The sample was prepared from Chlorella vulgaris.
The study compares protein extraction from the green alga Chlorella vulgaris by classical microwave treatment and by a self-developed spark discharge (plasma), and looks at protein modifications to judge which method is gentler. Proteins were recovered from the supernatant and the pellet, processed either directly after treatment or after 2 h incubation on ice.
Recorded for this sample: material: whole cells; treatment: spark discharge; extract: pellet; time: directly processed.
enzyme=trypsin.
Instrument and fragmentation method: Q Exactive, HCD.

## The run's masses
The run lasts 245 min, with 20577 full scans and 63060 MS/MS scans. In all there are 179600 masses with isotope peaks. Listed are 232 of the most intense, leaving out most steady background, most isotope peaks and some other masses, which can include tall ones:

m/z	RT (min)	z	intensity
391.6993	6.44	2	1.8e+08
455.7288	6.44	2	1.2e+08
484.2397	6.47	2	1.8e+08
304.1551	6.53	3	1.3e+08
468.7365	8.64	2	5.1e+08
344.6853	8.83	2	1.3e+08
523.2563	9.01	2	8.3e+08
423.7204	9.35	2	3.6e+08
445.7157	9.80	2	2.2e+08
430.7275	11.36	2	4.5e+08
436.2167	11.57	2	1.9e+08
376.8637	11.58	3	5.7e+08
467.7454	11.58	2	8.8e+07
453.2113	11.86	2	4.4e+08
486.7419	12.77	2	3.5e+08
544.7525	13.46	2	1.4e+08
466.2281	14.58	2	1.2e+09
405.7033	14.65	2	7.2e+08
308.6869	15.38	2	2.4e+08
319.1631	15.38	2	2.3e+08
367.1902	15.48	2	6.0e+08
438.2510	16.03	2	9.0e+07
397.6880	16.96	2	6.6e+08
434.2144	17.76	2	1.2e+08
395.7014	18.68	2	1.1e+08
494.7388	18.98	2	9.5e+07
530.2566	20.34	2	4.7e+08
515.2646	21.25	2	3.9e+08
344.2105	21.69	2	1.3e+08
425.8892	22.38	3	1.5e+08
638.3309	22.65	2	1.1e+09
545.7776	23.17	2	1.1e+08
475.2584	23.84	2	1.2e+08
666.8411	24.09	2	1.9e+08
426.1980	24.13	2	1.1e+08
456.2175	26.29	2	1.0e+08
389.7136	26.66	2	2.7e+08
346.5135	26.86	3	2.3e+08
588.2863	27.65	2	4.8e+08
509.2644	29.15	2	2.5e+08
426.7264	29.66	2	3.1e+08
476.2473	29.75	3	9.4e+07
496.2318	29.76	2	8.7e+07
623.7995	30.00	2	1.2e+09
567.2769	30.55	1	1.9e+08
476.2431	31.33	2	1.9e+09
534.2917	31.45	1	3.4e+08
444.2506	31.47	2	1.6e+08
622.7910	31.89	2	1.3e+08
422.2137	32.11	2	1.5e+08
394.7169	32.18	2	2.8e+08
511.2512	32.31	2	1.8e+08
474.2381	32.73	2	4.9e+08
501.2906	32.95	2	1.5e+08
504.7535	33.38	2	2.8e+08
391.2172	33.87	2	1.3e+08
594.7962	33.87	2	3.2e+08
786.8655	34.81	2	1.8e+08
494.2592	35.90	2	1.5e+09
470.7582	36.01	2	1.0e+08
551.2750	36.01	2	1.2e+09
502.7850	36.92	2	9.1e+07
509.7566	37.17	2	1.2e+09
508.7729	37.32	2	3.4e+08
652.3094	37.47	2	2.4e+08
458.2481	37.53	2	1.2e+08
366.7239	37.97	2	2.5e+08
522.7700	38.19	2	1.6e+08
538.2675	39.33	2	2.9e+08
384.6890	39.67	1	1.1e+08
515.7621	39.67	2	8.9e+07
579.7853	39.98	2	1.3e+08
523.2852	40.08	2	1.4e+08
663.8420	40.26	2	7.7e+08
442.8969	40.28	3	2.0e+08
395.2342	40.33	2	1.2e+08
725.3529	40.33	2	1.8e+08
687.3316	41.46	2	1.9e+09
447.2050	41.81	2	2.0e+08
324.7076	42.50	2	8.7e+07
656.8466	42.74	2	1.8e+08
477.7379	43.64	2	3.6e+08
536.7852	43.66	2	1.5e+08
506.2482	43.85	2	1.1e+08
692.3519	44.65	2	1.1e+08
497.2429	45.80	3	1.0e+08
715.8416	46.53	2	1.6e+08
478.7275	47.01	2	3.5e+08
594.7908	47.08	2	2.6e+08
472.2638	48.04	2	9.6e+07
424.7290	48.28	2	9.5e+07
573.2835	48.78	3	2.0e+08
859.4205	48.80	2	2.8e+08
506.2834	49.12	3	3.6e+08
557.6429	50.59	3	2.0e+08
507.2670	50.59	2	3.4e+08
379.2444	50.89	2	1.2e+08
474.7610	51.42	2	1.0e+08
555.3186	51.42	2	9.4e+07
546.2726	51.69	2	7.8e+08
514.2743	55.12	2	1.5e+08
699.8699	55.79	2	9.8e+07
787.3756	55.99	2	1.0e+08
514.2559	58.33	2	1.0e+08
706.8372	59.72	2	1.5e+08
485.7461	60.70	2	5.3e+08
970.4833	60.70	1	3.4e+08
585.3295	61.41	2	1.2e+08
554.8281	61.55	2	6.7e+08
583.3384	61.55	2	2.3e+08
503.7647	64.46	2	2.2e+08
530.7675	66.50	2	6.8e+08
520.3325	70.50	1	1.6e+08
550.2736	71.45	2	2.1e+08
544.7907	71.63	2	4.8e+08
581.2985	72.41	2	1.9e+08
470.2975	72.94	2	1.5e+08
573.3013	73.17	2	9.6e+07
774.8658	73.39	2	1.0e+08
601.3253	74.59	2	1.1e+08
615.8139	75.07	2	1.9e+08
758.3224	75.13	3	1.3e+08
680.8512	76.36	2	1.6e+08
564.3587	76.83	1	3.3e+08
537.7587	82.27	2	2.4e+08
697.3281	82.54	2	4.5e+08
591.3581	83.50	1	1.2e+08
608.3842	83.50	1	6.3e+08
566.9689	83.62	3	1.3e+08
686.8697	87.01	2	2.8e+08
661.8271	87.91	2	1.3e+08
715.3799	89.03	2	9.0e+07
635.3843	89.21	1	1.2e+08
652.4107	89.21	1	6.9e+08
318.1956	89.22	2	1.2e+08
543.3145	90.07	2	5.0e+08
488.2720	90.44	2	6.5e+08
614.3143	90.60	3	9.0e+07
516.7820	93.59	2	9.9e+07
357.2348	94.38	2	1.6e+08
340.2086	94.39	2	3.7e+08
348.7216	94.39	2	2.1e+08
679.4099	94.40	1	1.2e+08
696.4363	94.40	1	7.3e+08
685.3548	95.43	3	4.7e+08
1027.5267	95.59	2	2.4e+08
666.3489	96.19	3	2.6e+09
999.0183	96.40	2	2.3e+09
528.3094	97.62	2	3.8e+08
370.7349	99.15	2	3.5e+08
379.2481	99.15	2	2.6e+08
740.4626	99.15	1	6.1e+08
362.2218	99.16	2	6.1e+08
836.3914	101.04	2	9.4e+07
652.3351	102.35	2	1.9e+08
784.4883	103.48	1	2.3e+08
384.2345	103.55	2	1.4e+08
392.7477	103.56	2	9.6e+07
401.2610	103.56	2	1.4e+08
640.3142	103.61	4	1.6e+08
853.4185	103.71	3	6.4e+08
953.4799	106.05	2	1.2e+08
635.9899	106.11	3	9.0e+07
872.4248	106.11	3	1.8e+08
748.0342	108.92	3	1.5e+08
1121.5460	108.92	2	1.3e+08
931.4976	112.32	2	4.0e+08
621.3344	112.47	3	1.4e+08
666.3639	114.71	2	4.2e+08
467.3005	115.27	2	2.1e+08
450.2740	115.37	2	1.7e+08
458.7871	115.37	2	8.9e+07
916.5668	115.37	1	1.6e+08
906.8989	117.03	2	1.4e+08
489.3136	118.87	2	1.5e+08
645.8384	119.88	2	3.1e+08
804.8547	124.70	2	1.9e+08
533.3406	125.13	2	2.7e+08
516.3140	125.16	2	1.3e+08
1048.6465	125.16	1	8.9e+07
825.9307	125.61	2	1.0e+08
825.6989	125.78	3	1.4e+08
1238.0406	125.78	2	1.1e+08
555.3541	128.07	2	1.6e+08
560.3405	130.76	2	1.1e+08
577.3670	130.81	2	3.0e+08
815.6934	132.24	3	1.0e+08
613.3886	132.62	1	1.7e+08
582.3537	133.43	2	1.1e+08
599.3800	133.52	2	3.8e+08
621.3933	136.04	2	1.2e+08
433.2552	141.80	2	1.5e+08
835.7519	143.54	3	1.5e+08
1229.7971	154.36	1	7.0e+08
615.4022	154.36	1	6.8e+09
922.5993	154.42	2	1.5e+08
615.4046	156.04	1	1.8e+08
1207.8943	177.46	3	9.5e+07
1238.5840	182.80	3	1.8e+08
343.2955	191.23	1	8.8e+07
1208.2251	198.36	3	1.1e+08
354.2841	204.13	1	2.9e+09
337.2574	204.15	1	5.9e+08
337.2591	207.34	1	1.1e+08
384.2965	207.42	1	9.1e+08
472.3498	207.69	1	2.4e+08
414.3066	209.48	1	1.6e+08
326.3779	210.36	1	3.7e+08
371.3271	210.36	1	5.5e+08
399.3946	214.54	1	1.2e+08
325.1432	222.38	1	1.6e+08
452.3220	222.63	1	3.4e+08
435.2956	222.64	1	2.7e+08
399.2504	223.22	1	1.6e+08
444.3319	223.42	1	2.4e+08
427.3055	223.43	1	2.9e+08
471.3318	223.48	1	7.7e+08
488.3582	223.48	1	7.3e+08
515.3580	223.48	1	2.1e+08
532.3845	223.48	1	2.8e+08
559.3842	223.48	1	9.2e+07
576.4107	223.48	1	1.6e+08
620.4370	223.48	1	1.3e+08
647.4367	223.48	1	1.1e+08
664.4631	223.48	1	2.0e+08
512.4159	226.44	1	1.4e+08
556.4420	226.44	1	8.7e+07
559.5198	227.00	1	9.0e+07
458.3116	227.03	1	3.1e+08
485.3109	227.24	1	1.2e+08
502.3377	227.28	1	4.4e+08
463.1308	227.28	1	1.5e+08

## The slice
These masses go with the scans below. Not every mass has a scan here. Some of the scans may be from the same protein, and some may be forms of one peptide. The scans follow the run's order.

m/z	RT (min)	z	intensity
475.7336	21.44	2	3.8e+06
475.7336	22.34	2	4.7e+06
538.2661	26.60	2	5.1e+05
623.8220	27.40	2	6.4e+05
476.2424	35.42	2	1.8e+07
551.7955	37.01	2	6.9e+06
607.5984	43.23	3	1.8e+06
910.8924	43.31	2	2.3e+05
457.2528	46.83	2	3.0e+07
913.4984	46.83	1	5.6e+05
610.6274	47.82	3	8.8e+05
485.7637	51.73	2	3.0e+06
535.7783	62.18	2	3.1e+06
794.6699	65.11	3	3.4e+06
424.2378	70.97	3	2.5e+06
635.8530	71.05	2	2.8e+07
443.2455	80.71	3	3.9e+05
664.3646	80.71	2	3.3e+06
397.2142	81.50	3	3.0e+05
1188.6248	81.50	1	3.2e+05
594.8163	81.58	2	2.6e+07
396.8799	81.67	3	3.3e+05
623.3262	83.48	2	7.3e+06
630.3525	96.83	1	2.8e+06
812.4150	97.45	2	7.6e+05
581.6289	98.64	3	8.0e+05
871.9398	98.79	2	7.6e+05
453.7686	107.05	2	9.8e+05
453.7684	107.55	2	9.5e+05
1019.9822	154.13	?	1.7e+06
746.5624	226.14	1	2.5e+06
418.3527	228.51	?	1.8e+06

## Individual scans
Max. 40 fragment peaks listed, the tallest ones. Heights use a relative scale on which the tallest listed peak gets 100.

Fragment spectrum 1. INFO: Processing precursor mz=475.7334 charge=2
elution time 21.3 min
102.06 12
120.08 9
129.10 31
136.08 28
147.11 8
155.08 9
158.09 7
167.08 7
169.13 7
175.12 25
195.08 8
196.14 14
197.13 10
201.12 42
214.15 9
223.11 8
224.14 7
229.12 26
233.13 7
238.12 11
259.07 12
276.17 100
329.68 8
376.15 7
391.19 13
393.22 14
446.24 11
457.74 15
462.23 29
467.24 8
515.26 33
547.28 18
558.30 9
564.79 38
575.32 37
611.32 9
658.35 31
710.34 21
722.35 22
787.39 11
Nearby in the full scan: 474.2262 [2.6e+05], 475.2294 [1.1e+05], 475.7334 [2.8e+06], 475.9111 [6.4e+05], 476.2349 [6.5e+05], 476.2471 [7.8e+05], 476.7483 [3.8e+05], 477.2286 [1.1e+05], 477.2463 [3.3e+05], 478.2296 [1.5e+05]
Proposed peptide: VEM(ox)LADTR (99%)
From: Glutaredoxin-dependent peroxiredoxin (D9Q98_004694, A0A9D4TQE6)
Peak assignments:
175.12 y1
276.17 y2
391.19 y3
462.23 y4
575.32 y5
722.35 y6
229.12 b2
376.15 b3
158.09 y1-NH3
223.11 y4-NH3(2+)
658.35 y6-CH4SO
787.39 y7-CH4SO
201.12 a2
102.06 E immonium

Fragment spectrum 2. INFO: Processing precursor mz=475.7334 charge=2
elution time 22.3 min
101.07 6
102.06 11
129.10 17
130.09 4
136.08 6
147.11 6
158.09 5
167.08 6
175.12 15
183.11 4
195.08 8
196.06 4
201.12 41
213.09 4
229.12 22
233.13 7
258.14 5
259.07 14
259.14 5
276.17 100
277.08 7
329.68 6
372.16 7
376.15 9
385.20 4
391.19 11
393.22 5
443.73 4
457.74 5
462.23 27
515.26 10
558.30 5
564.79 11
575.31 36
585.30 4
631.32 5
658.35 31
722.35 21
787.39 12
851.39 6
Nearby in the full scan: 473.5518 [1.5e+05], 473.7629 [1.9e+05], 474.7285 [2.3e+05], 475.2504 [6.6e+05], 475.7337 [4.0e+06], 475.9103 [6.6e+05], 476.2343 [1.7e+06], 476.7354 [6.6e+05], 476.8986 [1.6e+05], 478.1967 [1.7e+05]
The same precursor as scan 1. Recurring here: that scan's b2, b3, y1, y2, y3, y4, y5 and y6.
Proposed peptide: VEM(ox)LADTR (99%)
From: Glutaredoxin-dependent peroxiredoxin (D9Q98_004694, A0A9D4TQE6)
Peak assignments:
175.12 y1
276.17 y2
391.19 y3
462.23 y4
575.31 y5
722.35 y6
851.39 y7
229.12 b2
376.15 b3
158.09 y1-NH3
259.14 y2-NH3
658.35 y6-CH4SO
787.39 y7-CH4SO
201.12 a2
443.73 precursor-CH4SO(2+)
259.07 EM(ox)-H2O internal
277.08 EM(ox) internal
102.06 E immonium

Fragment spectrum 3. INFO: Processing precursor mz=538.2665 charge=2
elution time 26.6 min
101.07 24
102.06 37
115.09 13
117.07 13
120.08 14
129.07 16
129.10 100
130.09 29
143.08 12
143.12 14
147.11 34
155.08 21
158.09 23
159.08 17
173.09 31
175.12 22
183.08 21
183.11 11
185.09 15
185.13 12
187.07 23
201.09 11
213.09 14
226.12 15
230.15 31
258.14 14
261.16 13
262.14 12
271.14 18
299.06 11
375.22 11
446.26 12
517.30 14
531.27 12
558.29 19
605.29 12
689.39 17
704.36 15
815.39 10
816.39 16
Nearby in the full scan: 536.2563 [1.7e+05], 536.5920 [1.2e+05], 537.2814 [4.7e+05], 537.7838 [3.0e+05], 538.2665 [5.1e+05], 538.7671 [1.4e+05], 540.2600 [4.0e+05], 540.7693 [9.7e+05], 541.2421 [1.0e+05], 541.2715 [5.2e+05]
Proposed peptide: EAGETAAALDK (99%)
From: Nascent polypeptide-associated complex subunit alpha-like UBA domain-containing protein (D9Q98_002214, A0A9D4Z116)
Peak assignments:
147.11 y1
262.14 y2
375.22 y3
446.26 y4
517.30 y5
689.39 y7
201.09 b2
129.10 y1-H2O
130.09 y1-NH3
183.08 b2-H2O
102.06 a1
173.09 a2

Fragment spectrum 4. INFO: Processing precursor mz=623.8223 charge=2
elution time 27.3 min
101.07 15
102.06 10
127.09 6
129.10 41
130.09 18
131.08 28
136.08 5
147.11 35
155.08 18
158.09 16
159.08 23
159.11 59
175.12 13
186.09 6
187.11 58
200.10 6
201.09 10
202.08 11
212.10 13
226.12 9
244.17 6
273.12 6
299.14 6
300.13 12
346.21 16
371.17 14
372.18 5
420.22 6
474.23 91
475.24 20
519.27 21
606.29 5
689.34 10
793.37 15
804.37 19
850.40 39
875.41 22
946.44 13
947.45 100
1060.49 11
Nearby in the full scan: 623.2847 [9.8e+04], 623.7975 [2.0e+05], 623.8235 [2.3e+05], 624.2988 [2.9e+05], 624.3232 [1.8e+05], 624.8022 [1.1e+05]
Proposed peptide: SVLPGGSTQSGTR (99%)
From: Core Histone H2A/H2B/H3 domain-containing protein (D9Q98_002087, A0A9D4TVJ7)
Peak assignments:
175.12 y1
420.22 y4
793.37 y8
850.40 y9
947.45 y10
474.23 y10(2+)
187.11 b2
158.09 y1-NH3
159.11 a2
127.09 PG-CO internal
131.08 GT-CO internal
155.08 PG internal
159.08 GT internal
202.08 GGS internal
212.10 PGG internal
273.12 QSG internal
299.14 PGGS internal
101.07 Q immonium
Probably co-isolated: VSNAADDVEGAAK (2+, m/z 623.80): y1 147.11, y4 346.21, b4 372.18, y8 804.37, y9 875.41, y10 946.44, y11 1060.49

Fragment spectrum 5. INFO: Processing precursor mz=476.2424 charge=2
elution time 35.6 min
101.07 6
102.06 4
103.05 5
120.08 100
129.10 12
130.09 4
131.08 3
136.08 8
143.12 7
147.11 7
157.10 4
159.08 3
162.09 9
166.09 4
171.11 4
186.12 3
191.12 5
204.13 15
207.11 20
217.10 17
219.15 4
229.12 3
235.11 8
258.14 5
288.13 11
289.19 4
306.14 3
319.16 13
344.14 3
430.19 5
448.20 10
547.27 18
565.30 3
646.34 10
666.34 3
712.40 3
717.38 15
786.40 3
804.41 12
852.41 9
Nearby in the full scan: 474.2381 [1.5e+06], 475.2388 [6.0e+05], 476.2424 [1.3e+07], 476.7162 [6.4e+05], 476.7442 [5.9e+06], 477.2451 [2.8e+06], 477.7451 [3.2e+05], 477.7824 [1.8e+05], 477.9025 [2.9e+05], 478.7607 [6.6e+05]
Proposed peptide: FSAVVEDGK (99%)
From: Glutaredoxin-dependent peroxiredoxin (D9Q98_004694, A0A9D4TQE6)
Peak assignments:
147.11 y1
204.13 y2
319.16 y3
448.20 y4
547.27 y5
646.34 y6
717.38 y7
804.41 y8
235.11 b2
306.14 b3
129.10 y1-H2O
130.09 y1-NH3
186.12 y2-H2O
430.19 y4-H2O
786.40 y8-H2O
217.10 b2-H2O
288.13 b3-H2O
207.11 a2
131.08 SA-CO internal
143.12 AV-CO internal
159.08 SA internal
171.11 AV internal
229.12 VE internal
258.14 SAV internal
344.14 VED internal
102.06 E immonium
120.08 F immonium

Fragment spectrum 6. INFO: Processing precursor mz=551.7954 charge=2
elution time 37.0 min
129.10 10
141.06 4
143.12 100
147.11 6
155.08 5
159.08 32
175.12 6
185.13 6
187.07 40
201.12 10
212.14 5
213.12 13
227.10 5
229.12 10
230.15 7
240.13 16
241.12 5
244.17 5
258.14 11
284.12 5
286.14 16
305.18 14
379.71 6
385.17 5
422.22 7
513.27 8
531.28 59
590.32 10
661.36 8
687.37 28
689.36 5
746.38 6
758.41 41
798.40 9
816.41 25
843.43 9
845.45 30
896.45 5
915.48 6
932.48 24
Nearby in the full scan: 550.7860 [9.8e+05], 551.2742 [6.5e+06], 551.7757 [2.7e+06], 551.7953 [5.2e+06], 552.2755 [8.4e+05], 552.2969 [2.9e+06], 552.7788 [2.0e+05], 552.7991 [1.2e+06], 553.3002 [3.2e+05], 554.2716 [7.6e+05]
Proposed peptide: TGVPGAGSGELR selected as M+2 (75%)
From: Uncharacterized protein (D9Q98_008552, A0A9D4TID8), if the peptide is right
Peak assignments:
175.12 y1
689.36 y7
746.38 y8
843.43 y9
422.22 y9(2+)
159.08 b2
258.14 b3
141.06 b2-H2O
240.13 b3-H2O
230.15 a3

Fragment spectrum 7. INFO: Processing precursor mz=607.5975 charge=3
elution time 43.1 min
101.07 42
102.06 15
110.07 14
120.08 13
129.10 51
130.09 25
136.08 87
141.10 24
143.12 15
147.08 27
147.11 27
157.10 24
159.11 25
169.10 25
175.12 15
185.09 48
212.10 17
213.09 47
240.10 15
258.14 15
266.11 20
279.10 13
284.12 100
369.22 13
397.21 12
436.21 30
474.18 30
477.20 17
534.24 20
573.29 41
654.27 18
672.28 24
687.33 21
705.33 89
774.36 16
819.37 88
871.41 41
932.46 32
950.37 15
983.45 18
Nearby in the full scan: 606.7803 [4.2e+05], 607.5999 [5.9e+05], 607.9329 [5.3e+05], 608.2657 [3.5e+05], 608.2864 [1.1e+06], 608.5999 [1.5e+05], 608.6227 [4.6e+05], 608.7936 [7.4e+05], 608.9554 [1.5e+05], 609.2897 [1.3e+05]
Proposed peptide: DKDDPTYDPSNPAEEK (90%)
From: Uncharacterized protein (D9Q98_008552, A0A9D4TID8)
Peak assignments:
147.11 y1
573.29 y5
687.33 y6
774.36 y7
871.41 y8
436.21 y8(2+)
474.18 b4
672.28 b6
950.37 b8
129.10 y1-H2O
130.09 y1-NH3
258.14 y2-H2O
654.27 b6-H2O
477.20 DPTY internal
102.06 E immonium
136.08 Y immonium

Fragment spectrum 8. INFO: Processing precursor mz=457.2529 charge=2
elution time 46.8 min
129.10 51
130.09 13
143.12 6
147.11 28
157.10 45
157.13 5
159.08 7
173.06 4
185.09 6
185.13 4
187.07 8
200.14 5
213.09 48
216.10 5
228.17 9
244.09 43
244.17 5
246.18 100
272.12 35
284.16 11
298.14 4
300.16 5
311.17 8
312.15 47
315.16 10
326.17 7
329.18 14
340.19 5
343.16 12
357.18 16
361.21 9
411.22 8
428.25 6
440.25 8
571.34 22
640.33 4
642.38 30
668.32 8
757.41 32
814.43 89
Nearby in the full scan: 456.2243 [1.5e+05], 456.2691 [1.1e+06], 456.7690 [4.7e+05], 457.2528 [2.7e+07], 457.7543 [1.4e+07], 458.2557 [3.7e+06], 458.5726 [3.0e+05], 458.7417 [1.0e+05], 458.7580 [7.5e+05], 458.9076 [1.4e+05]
Proposed peptide: VGDALPDVK (99%)
From: Glutaredoxin-dependent peroxiredoxin (D9Q98_004694, A0A9D4TQE6)
Peak assignments:
147.11 y1
246.18 y2
361.21 y3
571.34 y5
642.38 y6
757.41 y7
814.43 y8
157.10 b2
272.12 b3
343.16 b4
668.32 b7
130.09 y1-NH3
228.17 y2-H2O
440.25 y4-H2O
129.10 a2
315.16 a4
640.33 a7
157.13 AL-CO internal
159.08 DA-CO internal
173.06 GD internal
185.09 PD-CO internal
185.13 AL internal
187.07 DA internal
213.09 PD internal
244.09 GDA internal
300.16 DAL internal
312.15 PDV internal
326.17 LPD internal
357.18 GDAL internal

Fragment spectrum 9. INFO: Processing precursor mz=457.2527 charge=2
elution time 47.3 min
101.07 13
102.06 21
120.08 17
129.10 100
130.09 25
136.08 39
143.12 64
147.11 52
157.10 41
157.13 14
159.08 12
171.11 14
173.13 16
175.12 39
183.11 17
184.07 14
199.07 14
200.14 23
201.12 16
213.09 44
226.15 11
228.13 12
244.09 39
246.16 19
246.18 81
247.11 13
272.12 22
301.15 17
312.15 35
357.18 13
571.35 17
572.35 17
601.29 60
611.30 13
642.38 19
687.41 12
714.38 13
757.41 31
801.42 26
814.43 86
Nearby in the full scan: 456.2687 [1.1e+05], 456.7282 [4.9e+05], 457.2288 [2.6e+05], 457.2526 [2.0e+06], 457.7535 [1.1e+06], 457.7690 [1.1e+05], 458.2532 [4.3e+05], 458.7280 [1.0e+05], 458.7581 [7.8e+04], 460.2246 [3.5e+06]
The same precursor as scan 8. Shared peaks include scan 8's b2, b3, y1, y2, y5, y6, y7 and y8.
Proposed peptide: VGDALPDVK (99%)
From: Glutaredoxin-dependent peroxiredoxin (D9Q98_004694, A0A9D4TQE6)
Peak assignments:
147.11 y1
246.18 y2
571.35 y5
642.38 y6
757.41 y7
814.43 y8
157.10 b2
272.12 b3
130.09 y1-NH3
129.10 a2
213.09 PD internal
244.09 GDA internal
312.15 PDV internal
357.18 GDAL internal

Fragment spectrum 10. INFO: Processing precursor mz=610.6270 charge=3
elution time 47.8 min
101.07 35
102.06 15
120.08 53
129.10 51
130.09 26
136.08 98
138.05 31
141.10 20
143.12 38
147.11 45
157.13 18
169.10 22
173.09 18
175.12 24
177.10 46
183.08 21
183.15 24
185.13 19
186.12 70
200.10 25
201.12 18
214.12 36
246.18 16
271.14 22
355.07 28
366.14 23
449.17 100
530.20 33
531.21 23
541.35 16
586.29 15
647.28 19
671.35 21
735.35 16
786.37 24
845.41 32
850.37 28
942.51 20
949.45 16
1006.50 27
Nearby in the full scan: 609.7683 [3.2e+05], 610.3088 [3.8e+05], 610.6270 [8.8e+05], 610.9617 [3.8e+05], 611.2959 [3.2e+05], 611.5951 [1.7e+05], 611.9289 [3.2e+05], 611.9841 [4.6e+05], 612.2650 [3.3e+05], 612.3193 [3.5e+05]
Proposed peptide: AM(ox)DQELAPIGTTAGSSHK (60%)
From: Core Histone H2A/H2B/H3 domain-containing protein (D9Q98_002087, A0A9D4TVJ7), if the peptide is right
Peak assignments:
147.11 y1
586.29 y6
845.41 y9
129.10 y1-H2O
130.09 y1-NH3
177.10 y3-H2O(2+)
101.07 Q immonium
102.06 E immonium

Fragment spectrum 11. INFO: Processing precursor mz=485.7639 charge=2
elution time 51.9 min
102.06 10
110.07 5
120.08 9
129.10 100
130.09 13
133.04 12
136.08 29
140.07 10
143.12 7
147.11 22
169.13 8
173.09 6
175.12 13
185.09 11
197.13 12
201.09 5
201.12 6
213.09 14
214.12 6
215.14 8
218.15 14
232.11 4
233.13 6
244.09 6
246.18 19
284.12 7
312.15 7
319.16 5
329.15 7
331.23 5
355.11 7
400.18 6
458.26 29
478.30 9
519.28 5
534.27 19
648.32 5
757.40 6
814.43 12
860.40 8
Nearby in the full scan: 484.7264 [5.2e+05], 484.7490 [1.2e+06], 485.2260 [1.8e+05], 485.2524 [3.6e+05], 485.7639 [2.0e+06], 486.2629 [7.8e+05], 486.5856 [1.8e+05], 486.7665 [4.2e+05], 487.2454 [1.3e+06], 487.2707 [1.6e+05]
Against scan 8, this peptide measures about 57.02 Da heavier. Recurring here: scan 8's y1, y2, y7 and y8. Moved by the same mass: scan 8's b2 to 214.12, b3 to 329.15, b4 to 400.18.
Proposed peptide: (cam)-VGDALPDVK (85%)
From: Glutaredoxin-dependent peroxiredoxin (D9Q98_004694, A0A9D4TQE6)
Peak assignments:
147.11 y1
246.18 y2
458.26 y4
757.40 y7
814.43 y8
214.12 b2
329.15 b3
400.18 b4
130.09 y1-NH3
129.10 a1
185.09 PD-CO internal
213.09 PD internal
244.09 GDA internal
312.15 PDV internal

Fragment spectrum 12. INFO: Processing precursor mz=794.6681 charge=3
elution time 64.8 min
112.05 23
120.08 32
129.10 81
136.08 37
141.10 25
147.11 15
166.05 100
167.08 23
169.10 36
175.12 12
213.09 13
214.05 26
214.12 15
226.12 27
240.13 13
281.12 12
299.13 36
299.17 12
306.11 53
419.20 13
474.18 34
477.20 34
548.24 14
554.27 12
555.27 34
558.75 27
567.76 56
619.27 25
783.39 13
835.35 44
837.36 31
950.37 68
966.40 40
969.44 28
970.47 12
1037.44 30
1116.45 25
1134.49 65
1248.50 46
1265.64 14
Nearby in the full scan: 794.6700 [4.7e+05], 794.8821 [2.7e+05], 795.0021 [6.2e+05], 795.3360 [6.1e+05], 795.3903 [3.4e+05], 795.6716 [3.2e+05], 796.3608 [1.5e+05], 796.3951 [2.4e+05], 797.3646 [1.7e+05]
Compared with scan 7, this peptide measures about 561.21 Da heavier. Shared peaks include scan 7's b4 and b8. Shifted by that mass: scan 7's y5 to 1134.49 (y10 here).
Proposed peptide: DKDDPTYDPSNPAEEKVEGEM(ox) (90%)
From: Uncharacterized protein (D9Q98_008552, A0A9D4TID8)
Peak assignments:
166.05 y1
837.36 y7
966.40 y8
1037.44 y9
1134.49 y10
567.76 y10(2+)
474.18 b4
835.35 b7
950.37 b8
1248.50 b11
558.75 y10-H2O(2+)
226.12 b2-H2O
1116.45 b10-H2O
141.10 PA-CO internal
169.10 PA internal
213.09 DP internal
281.12 PSN-H2O internal
299.13 PSN internal
477.20 DPTY internal
136.08 Y immonium

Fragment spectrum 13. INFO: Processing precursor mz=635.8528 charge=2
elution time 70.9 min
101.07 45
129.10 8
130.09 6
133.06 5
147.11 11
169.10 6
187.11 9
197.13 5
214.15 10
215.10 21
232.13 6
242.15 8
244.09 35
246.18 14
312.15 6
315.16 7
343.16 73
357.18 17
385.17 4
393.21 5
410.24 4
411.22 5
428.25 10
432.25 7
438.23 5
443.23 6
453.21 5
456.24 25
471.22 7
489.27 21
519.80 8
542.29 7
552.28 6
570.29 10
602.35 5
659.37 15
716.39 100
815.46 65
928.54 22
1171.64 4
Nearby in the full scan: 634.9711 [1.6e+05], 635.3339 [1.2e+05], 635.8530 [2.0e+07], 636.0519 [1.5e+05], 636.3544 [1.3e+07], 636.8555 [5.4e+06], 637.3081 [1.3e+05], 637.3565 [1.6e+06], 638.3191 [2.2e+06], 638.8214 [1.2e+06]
Proposed peptide: VDQLVGGLGGEVK (99%)
From: Glutaredoxin-dependent peroxiredoxin (D9Q98_004694, A0A9D4TQE6)
Peak assignments:
147.11 y1
246.18 y2
432.25 y4
489.27 y5
602.35 y6
659.37 y7
716.39 y8
815.46 y9
928.54 y10
215.10 b2
343.16 b3
456.24 b4
129.10 y1-H2O
130.09 y1-NH3
519.80 y11-H2O(2+)
438.23 b4-H2O
187.11 a2
315.16 a3
428.25 a4
214.15 QL-CO internal
242.15 QL internal
244.09 DQ internal
357.18 DQL internal
101.07 Q immonium

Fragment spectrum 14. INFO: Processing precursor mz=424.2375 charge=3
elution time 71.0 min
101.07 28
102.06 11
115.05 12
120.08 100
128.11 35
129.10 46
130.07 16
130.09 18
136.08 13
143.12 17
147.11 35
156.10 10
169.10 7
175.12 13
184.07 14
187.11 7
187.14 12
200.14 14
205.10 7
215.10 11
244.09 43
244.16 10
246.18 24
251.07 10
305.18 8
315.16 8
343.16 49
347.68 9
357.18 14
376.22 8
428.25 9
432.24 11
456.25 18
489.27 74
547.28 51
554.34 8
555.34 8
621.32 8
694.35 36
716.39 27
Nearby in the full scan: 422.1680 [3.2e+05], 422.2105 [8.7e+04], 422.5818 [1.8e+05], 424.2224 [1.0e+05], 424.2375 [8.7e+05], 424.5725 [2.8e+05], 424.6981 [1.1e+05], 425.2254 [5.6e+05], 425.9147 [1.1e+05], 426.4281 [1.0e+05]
Same neutral mass as scan 13, in a different charge state and at about the same time. Shared peaks include scan 13's b2, b3, b4, y1, y2, y4, y5 and y8.
Proposed peptide: VDQLVGGLGGEVK (99%)
From: Glutaredoxin-dependent peroxiredoxin (D9Q98_004694, A0A9D4TQE6)
Peak assignments:
147.11 y1
246.18 y2
432.24 y4
489.27 y5
716.39 y8
215.10 b2
343.16 b3
456.25 b4
129.10 y1-H2O
130.09 y1-NH3
187.11 a2
315.16 a3
428.25 a4
244.09 GGE internal
357.18 DQL internal
101.07 Q immonium
102.06 E immonium

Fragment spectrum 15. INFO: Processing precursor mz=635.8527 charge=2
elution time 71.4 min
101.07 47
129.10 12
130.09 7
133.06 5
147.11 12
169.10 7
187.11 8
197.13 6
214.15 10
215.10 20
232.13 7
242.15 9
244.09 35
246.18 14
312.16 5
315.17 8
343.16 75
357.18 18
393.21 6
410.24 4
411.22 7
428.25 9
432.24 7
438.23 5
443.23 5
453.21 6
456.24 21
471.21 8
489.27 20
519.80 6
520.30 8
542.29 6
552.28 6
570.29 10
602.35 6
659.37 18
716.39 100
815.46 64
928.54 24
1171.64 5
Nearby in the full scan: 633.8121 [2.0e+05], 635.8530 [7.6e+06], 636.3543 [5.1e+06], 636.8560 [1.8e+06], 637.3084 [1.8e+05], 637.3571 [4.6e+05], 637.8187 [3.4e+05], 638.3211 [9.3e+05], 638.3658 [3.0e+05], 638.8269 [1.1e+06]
Same neutral mass as scan 14, in a different charge state and at about the same time. Recurring here: that scan's b2, b3, b4, y1, y2, y4, y5 and y8.
Proposed peptide: VDQLVGGLGGEVK (99%)
From: Glutaredoxin-dependent peroxiredoxin (D9Q98_004694, A0A9D4TQE6)
Peak assignments:
147.11 y1
246.18 y2
432.24 y4
489.27 y5
602.35 y6
659.37 y7
716.39 y8
815.46 y9
928.54 y10
1171.64 y12
215.10 b2
343.16 b3
456.24 b4
129.10 y1-H2O
130.09 y1-NH3
519.80 y11-H2O(2+)
438.23 b4-H2O
187.11 a2
315.17 a3
428.25 a4
214.15 QL-CO internal
242.15 QL internal
244.09 DQ internal
357.18 DQL internal
101.07 Q immonium

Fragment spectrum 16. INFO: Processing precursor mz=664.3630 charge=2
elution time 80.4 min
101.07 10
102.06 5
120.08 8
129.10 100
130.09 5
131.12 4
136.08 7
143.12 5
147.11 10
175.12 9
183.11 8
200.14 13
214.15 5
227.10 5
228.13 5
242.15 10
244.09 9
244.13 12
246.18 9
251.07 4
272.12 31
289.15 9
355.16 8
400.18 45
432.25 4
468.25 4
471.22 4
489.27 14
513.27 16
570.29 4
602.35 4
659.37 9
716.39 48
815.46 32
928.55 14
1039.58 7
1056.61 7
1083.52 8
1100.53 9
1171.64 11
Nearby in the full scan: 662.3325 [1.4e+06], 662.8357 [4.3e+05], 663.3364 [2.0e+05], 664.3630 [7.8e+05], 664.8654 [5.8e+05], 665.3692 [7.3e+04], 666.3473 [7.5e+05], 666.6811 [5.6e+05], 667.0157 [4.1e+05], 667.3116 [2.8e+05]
Against scan 13, the neutral mass is about 57.02 Da heavier. Shared peaks include that scan's y2, y4, y5, y6, y7, y8, y9 and y10. Moved by the same mass: scan 13's b2 to 272.12, b3 to 400.18, b4 to 513.27.
Proposed peptide: (cam)-VDQLVGGLGGEVK (85%)
From: Glutaredoxin-dependent peroxiredoxin (D9Q98_004694, A0A9D4TQE6)
Peak assignments:
147.11 y1
246.18 y2
432.25 y4
489.27 y5
602.35 y6
659.37 y7
716.39 y8
815.46 y9
928.55 y10
1056.61 y11
1171.64 y12
272.12 b2
400.18 b3
513.27 b4
130.09 y1-NH3
1039.58 y11-NH3
129.10 a1
244.13 a2
214.15 QL-CO internal
228.13 GGL internal
242.15 QL internal
244.09 DQ internal
101.07 Q immonium
102.06 E immonium

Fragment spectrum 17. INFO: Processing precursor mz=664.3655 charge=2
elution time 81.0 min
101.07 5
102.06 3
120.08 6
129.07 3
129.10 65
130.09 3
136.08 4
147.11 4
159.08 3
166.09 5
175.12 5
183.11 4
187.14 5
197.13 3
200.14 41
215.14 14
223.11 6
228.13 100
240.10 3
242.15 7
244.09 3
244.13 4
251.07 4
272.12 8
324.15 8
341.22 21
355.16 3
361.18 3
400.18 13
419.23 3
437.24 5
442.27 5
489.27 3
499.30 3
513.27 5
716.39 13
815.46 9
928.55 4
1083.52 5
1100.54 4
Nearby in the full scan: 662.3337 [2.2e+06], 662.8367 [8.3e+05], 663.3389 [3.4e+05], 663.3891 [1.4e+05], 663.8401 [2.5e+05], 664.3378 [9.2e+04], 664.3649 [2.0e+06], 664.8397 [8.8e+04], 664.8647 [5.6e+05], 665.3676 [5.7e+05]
Same precursor as scan 16. Recurring here: scan 16's b2, b3, b4, y1, y5, y8, y9 and y10.
Proposed peptide: (cam)-VDQLVGGLGGEVK (70%)
From: Glutaredoxin-dependent peroxiredoxin (D9Q98_004694, A0A9D4TQE6), if the peptide is right
Peak assignments:
147.11 y1
489.27 y5
716.39 y8
815.46 y9
928.55 y10
272.12 b2
400.18 b3
513.27 b4
130.09 y1-NH3
129.10 a1
244.13 a2
228.13 GGL internal
244.09 GGE internal
341.22 QLV internal
101.07 Q immonium
102.06 E immonium

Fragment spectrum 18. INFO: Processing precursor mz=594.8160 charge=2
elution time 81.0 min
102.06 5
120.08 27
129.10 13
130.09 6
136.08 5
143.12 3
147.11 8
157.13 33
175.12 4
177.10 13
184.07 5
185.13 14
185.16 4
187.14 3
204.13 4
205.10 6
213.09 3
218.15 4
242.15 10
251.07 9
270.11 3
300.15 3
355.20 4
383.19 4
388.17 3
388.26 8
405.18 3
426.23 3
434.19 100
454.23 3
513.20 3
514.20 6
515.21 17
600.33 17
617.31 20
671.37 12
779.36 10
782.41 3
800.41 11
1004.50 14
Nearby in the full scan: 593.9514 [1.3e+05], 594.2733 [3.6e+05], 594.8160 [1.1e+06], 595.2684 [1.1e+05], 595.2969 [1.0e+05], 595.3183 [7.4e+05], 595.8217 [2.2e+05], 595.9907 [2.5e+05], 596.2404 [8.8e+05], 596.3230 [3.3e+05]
Proposed peptide: ALGFEAPDGLAK (99%)
From: Glutaredoxin-dependent peroxiredoxin (D9Q98_004694, A0A9D4TQE6)
Peak assignments:
147.11 y1
218.15 y2
388.26 y4
600.33 y6
671.37 y7
800.41 y8
1004.50 y10
185.13 b2
242.15 b3
129.10 y1-H2O
130.09 y1-NH3
782.41 y8-H2O
157.13 a2
270.11 PDG internal
383.19 PDGL internal
405.18 GFEA internal
454.23 PDGLA internal
102.06 E immonium
120.08 F immonium

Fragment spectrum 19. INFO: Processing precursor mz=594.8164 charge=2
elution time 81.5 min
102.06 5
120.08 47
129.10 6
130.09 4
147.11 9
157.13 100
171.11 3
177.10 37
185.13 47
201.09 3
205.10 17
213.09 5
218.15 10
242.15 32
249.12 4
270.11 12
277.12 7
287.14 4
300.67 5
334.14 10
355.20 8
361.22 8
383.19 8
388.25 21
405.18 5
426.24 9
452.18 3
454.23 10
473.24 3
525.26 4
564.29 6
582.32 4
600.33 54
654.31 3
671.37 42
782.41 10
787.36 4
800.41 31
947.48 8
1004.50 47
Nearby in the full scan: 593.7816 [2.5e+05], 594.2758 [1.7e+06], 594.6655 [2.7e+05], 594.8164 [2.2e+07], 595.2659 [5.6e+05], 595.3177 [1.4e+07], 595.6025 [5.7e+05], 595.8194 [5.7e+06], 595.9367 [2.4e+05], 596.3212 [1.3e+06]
The same precursor as scan 18. Recurring here: that scan's b3, y1, y2, y4, y6, y7, y8 and y10.
Proposed peptide: ALGFEAPDGLAK (99%)
From: Glutaredoxin-dependent peroxiredoxin (D9Q98_004694, A0A9D4TQE6)
Peak assignments:
147.11 y1
218.15 y2
388.25 y4
600.33 y6
300.67 y6(2+)
671.37 y7
800.41 y8
947.48 y9
1004.50 y10
185.13 b2
242.15 b3
129.10 y1-H2O
130.09 y1-NH3
582.32 y6-H2O
782.41 y8-H2O
157.13 a2
171.11 LG internal
177.10 GF-CO internal
201.09 EA internal
205.10 GF internal
213.09 PD internal
249.12 FE-CO internal
270.11 PDG internal
277.12 FE internal
334.14 GFE internal
383.19 PDGL internal
405.18 GFEA internal
454.23 PDGLA internal
102.06 E immonium
120.08 F immonium

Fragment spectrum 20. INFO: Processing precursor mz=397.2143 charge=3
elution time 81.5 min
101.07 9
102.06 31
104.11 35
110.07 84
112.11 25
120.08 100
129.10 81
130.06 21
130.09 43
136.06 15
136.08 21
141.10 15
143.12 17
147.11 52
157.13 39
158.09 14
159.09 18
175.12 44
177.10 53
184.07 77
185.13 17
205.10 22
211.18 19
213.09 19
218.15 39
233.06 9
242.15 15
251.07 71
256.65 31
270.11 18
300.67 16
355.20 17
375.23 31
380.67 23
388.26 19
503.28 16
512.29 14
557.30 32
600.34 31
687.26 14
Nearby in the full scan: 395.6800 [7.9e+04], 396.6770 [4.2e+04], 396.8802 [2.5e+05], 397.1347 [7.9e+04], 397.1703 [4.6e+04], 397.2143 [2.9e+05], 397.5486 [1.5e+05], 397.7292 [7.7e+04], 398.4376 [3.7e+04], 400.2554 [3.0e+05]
Proposed peptide: ALGFEAPDGLAK selected as M+1 (99%)
From: Glutaredoxin-dependent peroxiredoxin (D9Q98_004694, A0A9D4TQE6)
Peak assignments:
147.11 y1
218.15 y2
388.26 y4
503.28 y5
600.34 y6
300.67 y6(2+)
185.13 b2
242.15 b3
129.10 y1-H2O
130.09 y1-NH3
157.13 a2
270.11 PDG internal
102.06 E immonium
120.08 F immonium

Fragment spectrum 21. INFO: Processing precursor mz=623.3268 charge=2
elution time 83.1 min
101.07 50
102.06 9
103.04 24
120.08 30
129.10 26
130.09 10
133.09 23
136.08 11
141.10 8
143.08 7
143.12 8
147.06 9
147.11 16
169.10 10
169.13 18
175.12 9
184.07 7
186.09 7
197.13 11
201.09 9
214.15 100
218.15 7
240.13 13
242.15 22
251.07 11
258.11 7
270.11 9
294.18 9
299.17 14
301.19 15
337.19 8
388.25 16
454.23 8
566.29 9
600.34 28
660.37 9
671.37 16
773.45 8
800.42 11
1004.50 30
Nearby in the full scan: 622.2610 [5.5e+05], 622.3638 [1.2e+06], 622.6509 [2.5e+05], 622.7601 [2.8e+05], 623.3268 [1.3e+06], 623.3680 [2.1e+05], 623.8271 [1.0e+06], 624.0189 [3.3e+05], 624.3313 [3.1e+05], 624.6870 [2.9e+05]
Relative to scan 19, the neutral mass is about 57.02 Da heavier. Shared peaks include that scan's y1, y2, y4, y6, y7, y8 and y10. Shifted by that mass: that scan's b2 to 242.15, b3 to 299.17.
Proposed peptide: (cam)-ALGFEAPDGLAK (70%)
From: Glutaredoxin-dependent peroxiredoxin (D9Q98_004694, A0A9D4TQE6), if the peptide is right
Peak assignments:
147.11 y1
218.15 y2
388.25 y4
600.34 y6
671.37 y7
800.42 y8
1004.50 y10
242.15 b2
299.17 b3
129.10 y1-H2O
130.09 y1-NH3
101.07 a1
214.15 a2
141.10 AP-CO internal
169.10 AP internal
201.09 EA internal
270.11 PDG internal
454.23 PDGLA internal
102.06 E immonium
120.08 F immonium

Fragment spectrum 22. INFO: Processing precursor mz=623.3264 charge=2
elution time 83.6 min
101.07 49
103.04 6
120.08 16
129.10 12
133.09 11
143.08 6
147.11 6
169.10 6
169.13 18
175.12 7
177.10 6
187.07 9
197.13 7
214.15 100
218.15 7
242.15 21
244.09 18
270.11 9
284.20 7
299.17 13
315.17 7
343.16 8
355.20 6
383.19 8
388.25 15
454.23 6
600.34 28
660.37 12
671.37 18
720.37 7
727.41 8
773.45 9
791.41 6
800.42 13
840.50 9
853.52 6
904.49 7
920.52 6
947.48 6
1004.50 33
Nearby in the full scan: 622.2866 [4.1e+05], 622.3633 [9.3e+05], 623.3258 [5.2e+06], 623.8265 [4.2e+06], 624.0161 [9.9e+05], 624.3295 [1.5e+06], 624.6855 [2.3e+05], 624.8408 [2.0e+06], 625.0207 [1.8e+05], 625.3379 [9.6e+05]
Compared with scan 19, this peptide measures about 57.02 Da heavier. Shared peaks include scan 19's y1, y2, y4, y6, y7, y8, y9 and y10. Moved by the same mass: that scan's b2 to 242.15, b3 to 299.17.
Proposed peptide: (cam)-ALGFEAPDGLAK (70%)
From: Glutaredoxin-dependent peroxiredoxin (D9Q98_004694, A0A9D4TQE6), if the peptide is right
Peak assignments:
147.11 y1
218.15 y2
388.25 y4
600.34 y6
671.37 y7
800.42 y8
947.48 y9
1004.50 y10
242.15 b2
299.17 b3
129.10 y1-H2O
101.07 a1
214.15 a2
169.10 AP internal
270.11 PDG internal
383.19 PDGL internal
454.23 PDGLA internal
120.08 F immonium

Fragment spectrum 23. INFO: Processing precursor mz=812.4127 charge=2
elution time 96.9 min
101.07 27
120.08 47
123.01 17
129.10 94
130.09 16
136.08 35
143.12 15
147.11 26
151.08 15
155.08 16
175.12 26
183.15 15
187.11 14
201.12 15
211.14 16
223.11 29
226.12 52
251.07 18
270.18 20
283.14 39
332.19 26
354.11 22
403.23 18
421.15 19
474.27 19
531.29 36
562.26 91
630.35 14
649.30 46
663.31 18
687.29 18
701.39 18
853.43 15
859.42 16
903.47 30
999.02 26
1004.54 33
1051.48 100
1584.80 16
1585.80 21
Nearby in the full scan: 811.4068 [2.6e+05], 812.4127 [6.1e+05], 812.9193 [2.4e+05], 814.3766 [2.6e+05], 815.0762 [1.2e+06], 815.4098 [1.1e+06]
Proposed peptide: GVLFGVPGAYTPGC(cam)TK (90%)
From: Glutaredoxin-dependent peroxiredoxin (D9Q98_004694, A0A9D4TQE6)
Peak assignments:
147.11 y1
562.26 y5
663.31 y6
1051.48 y10
270.18 b3
474.27 b5
130.09 y1-NH3
129.10 a2
155.08 PG internal
226.12 PGA internal
120.08 F immonium
136.08 Y immonium

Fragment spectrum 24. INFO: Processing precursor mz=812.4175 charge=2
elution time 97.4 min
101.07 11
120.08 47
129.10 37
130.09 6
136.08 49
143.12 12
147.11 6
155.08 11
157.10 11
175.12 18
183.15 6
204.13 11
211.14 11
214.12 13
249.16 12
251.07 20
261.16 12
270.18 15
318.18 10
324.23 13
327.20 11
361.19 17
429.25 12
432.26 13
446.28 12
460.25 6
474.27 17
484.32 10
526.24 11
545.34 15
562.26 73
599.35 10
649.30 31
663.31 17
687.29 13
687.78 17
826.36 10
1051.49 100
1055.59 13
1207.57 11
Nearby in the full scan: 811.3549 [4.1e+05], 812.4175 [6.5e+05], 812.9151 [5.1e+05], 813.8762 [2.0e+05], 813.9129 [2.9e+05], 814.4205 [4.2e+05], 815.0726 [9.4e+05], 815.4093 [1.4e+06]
Same precursor as scan 23. Recurring here: scan 23's b3, b5, y1, y5, y6 and y10.
Proposed peptide: GVLFGVPGAYTPGC(cam)TK (90%)
From: Glutaredoxin-dependent peroxiredoxin (D9Q98_004694, A0A9D4TQE6)
Peak assignments:
147.11 y1
562.26 y5
663.31 y6
1051.49 y10
526.24 y10(2+)
1207.57 y12
157.10 b2
270.18 b3
474.27 b5
130.09 y1-NH3
129.10 a2
446.28 a5
155.08 PG internal
261.16 LF internal
318.18 LFG internal
120.08 F immonium
136.08 Y immonium

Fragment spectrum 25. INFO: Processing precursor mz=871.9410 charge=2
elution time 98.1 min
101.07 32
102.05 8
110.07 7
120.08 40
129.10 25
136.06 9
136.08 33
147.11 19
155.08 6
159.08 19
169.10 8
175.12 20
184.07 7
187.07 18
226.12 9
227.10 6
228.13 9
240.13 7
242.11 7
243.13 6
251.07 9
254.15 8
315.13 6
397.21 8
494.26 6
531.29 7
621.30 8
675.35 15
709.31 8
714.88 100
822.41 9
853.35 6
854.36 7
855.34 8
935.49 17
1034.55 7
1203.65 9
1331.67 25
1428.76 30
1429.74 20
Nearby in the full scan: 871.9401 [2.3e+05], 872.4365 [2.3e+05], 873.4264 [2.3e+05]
Proposed peptide: DAQPPAEVLFGTSPGTR (99%)
From: Core Histone H2A/H2B/H3 domain-containing protein (D9Q98_002087, A0A9D4TVJ7)
Peak assignments:
175.12 y1
675.35 y7
822.41 y8
935.49 y9
1034.55 y10
1331.67 y13
1428.76 y14
714.88 y14(2+)
187.07 b2
315.13 b3
709.31 b7
159.08 a2
155.08 PG internal
169.10 PA internal
226.12 QP internal
242.11 SPG internal
397.21 PAEV internal
494.26 PPAEV internal
101.07 Q immonium
102.05 E immonium
120.08 F immonium

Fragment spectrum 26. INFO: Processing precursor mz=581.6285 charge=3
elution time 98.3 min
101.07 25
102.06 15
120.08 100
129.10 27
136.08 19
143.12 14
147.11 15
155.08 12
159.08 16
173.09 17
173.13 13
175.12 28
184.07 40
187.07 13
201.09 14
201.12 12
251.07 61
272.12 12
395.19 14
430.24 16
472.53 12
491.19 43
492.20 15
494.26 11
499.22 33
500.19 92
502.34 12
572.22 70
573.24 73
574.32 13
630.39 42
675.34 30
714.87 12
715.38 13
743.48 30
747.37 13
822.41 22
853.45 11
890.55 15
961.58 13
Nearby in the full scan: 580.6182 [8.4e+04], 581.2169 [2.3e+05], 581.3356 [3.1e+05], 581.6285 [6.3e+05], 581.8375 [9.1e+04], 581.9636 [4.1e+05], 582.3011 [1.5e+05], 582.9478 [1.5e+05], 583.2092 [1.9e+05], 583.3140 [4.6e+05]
Same neutral mass as scan 25, in a different charge state and at about the same time. The peaks in common include scan 25's b2, y1, y7, y8 and y14(2+).
Proposed peptide: DAQPPAEVLFGTSPGTR (90%)
From: Core Histone H2A/H2B/H3 domain-containing protein (D9Q98_002087, A0A9D4TVJ7)
Peak assignments:
175.12 y1
430.24 y4
675.34 y7
822.41 y8
714.87 y14(2+)
187.07 b2
492.20 b5-NH3
159.08 a2
395.19 PPAE internal
494.26 PPAEV internal
101.07 Q immonium
102.06 E immonium
120.08 F immonium
Probably co-isolated: EAAFIQTIIR (2+, m/z 581.33): b2 201.09, b3 272.12, y4 502.34, y5 630.39, y6 743.48, y7 890.55, y8 961.58

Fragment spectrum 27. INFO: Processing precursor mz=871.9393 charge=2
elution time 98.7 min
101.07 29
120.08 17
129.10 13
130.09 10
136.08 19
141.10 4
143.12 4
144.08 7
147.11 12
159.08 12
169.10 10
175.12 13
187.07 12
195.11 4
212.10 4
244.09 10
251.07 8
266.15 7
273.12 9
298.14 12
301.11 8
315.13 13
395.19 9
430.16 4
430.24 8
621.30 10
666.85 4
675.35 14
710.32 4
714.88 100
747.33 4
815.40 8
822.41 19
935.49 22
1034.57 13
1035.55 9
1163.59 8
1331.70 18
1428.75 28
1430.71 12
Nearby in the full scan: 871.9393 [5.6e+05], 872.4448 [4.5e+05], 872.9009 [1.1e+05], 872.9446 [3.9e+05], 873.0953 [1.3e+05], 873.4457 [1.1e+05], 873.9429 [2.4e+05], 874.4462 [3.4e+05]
The same neutral mass as scan 26, in a different charge state and at about the same time. The peaks in common include that scan's b2, y1, y4, y7, y8 and y14(2+).
Proposed peptide: DAQPPAEVLFGTSPGTR (99%)
From: Core Histone H2A/H2B/H3 domain-containing protein (D9Q98_002087, A0A9D4TVJ7)
Peak assignments:
175.12 y1
430.24 y4
675.35 y7
822.41 y8
935.49 y9
1034.57 y10
1331.70 y13
1428.75 y14
714.88 y14(2+)
187.07 b2
315.13 b3
159.08 a2
141.10 PA-CO internal
169.10 PA internal
195.11 PP internal
266.15 PPA internal
298.14 PAE internal
395.19 PPAE internal
101.07 Q immonium
120.08 F immonium

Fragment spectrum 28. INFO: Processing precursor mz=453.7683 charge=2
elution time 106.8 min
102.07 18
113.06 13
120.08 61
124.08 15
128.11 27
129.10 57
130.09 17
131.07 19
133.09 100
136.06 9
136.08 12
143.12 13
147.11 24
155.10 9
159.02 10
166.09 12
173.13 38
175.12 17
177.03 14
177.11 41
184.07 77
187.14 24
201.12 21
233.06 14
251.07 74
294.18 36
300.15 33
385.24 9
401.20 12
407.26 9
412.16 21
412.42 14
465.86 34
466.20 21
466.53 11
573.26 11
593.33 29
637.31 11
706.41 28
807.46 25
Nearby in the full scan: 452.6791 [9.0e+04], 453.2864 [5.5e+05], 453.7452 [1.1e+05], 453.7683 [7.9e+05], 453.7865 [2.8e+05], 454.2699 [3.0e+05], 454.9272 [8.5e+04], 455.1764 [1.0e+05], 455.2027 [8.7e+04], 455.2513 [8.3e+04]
Proposed peptide: VTIADIFK (99%)
From: Protein kinase domain-containing protein (D9Q98_001305, A0A9D4TZW1)
Peak assignments:
147.11 y1
294.18 y2
407.26 y3
593.33 y5
706.41 y6
807.46 y7
201.12 b2
385.24 b4
129.10 y1-H2O
130.09 y1-NH3
173.13 a2
300.15 IAD internal
401.20 TIAD internal
120.08 F immonium

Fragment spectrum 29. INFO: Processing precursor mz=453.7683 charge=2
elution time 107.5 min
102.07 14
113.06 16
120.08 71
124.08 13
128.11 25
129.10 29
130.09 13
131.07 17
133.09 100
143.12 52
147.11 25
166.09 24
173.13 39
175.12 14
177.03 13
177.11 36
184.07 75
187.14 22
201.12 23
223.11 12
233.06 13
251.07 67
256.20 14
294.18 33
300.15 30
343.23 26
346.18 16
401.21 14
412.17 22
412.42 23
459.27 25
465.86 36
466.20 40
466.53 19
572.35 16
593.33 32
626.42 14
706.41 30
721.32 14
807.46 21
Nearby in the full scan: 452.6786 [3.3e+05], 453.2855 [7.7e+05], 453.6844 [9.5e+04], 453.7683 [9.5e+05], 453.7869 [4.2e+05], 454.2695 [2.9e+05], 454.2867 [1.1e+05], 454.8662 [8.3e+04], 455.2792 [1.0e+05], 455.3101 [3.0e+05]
Same precursor as scan 28. The peaks in common include that scan's b2, y1, y2, y5, y6 and y7.
Proposed peptide: VTIADIFK (99%)
From: Protein kinase domain-containing protein (D9Q98_001305, A0A9D4TZW1)
Peak assignments:
147.11 y1
294.18 y2
593.33 y5
706.41 y6
807.46 y7
201.12 b2
129.10 y1-H2O
130.09 y1-NH3
173.13 a2
300.15 IAD internal
401.21 TIAD internal
120.08 F immonium

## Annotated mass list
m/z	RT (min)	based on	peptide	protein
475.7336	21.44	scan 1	VEM(ox)LADTR	Glutaredoxin-dependent peroxiredoxin (A0A9D4TQE6)
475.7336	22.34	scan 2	VEM(ox)LADTR	Glutaredoxin-dependent peroxiredoxin (A0A9D4TQE6)
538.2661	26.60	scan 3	EAGETAAALDK	Nascent polypeptide-associated complex subunit alpha-like UBA domain-containing protein (A0A9D4Z116)
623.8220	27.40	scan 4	SVLPGGSTQSGTR	Core Histone H2A/H2B/H3 domain-containing protein (A0A9D4TVJ7)
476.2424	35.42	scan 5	FSAVVEDGK	Glutaredoxin-dependent peroxiredoxin (A0A9D4TQE6)
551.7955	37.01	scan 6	TGVPGAGSGELR selected as M+2 (uncertain)	Uncharacterized protein (A0A9D4TID8), if the peptide is right
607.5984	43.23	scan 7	DKDDPTYDPSNPAEEK	Uncharacterized protein (A0A9D4TID8)
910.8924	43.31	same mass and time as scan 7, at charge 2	DKDDPTYDPSNPAEEK	Uncharacterized protein (A0A9D4TID8)
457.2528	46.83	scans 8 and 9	VGDALPDVK	Glutaredoxin-dependent peroxiredoxin (A0A9D4TQE6)
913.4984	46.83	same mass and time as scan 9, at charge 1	VGDALPDVK	Glutaredoxin-dependent peroxiredoxin (A0A9D4TQE6)
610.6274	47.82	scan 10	AM(ox)DQELAPIGTTAGSSHK (uncertain)	Core Histone H2A/H2B/H3 domain-containing protein (A0A9D4TVJ7), if the peptide is right
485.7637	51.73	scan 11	(cam)-VGDALPDVK	Glutaredoxin-dependent peroxiredoxin (A0A9D4TQE6)
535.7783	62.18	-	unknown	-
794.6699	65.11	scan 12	DKDDPTYDPSNPAEEKVEGEM(ox)	Uncharacterized protein (A0A9D4TID8)
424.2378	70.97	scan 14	VDQLVGGLGGEVK	Glutaredoxin-dependent peroxiredoxin (A0A9D4TQE6)
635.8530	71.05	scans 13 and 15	VDQLVGGLGGEVK	Glutaredoxin-dependent peroxiredoxin (A0A9D4TQE6)
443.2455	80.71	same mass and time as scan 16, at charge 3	(cam)-VDQLVGGLGGEVK	Glutaredoxin-dependent peroxiredoxin (A0A9D4TQE6)
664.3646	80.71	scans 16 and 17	(cam)-VDQLVGGLGGEVK	Glutaredoxin-dependent peroxiredoxin (A0A9D4TQE6)
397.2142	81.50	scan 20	ALGFEAPDGLAK selected as M+1	Glutaredoxin-dependent peroxiredoxin (A0A9D4TQE6)
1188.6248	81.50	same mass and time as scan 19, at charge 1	ALGFEAPDGLAK	Glutaredoxin-dependent peroxiredoxin (A0A9D4TQE6)
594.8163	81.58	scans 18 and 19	ALGFEAPDGLAK	Glutaredoxin-dependent peroxiredoxin (A0A9D4TQE6)
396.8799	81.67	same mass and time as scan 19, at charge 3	ALGFEAPDGLAK	Glutaredoxin-dependent peroxiredoxin (A0A9D4TQE6)
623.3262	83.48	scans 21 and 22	(cam)-ALGFEAPDGLAK (uncertain)	Glutaredoxin-dependent peroxiredoxin (A0A9D4TQE6), if the peptide is right
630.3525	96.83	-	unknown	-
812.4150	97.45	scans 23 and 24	GVLFGVPGAYTPGC(cam)TK	Glutaredoxin-dependent peroxiredoxin (A0A9D4TQE6)
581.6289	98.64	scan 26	DAQPPAEVLFGTSPGTR	Core Histone H2A/H2B/H3 domain-containing protein (A0A9D4TVJ7)
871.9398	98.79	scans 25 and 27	DAQPPAEVLFGTSPGTR	Core Histone H2A/H2B/H3 domain-containing protein (A0A9D4TVJ7)
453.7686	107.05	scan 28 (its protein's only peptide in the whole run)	VTIADIFK	Protein kinase domain-containing protein (A0A9D4TZW1) (rests on one peptide)
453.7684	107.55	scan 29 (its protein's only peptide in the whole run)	VTIADIFK	Protein kinase domain-containing protein (A0A9D4TZW1) (rests on one peptide)
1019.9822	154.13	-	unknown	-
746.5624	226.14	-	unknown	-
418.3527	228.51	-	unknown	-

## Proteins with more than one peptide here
- Scans 1, 2, 5, 8, 9, 11, 13, 14, 15, 16, 18, 19, 20, 23 and 24: 6 peptides of Glutaredoxin-dependent peroxiredoxin (D9Q98_004694, A0A9D4TQE6). These scans cover residues 5-26, 39-54, 99-106, 112-123 and 133-141 of its 167 residues. Scans 17, 21 and 22 may belong here too.
- Scans 4, 25, 26 and 27: 2 peptides of Core Histone H2A/H2B/H3 domain-containing protein (D9Q98_002087, A0A9D4TVJ7). These scans cover residues 319-335 and 470-482 of its 627 residues. Scan 10 may belong here too.
- Scans 7 and 12: 2 peptides of Uncharacterized protein (D9Q98_008552, A0A9D4TID8). These scans cover residues 51-71 of its 71 residues. Scan 6 may belong here too.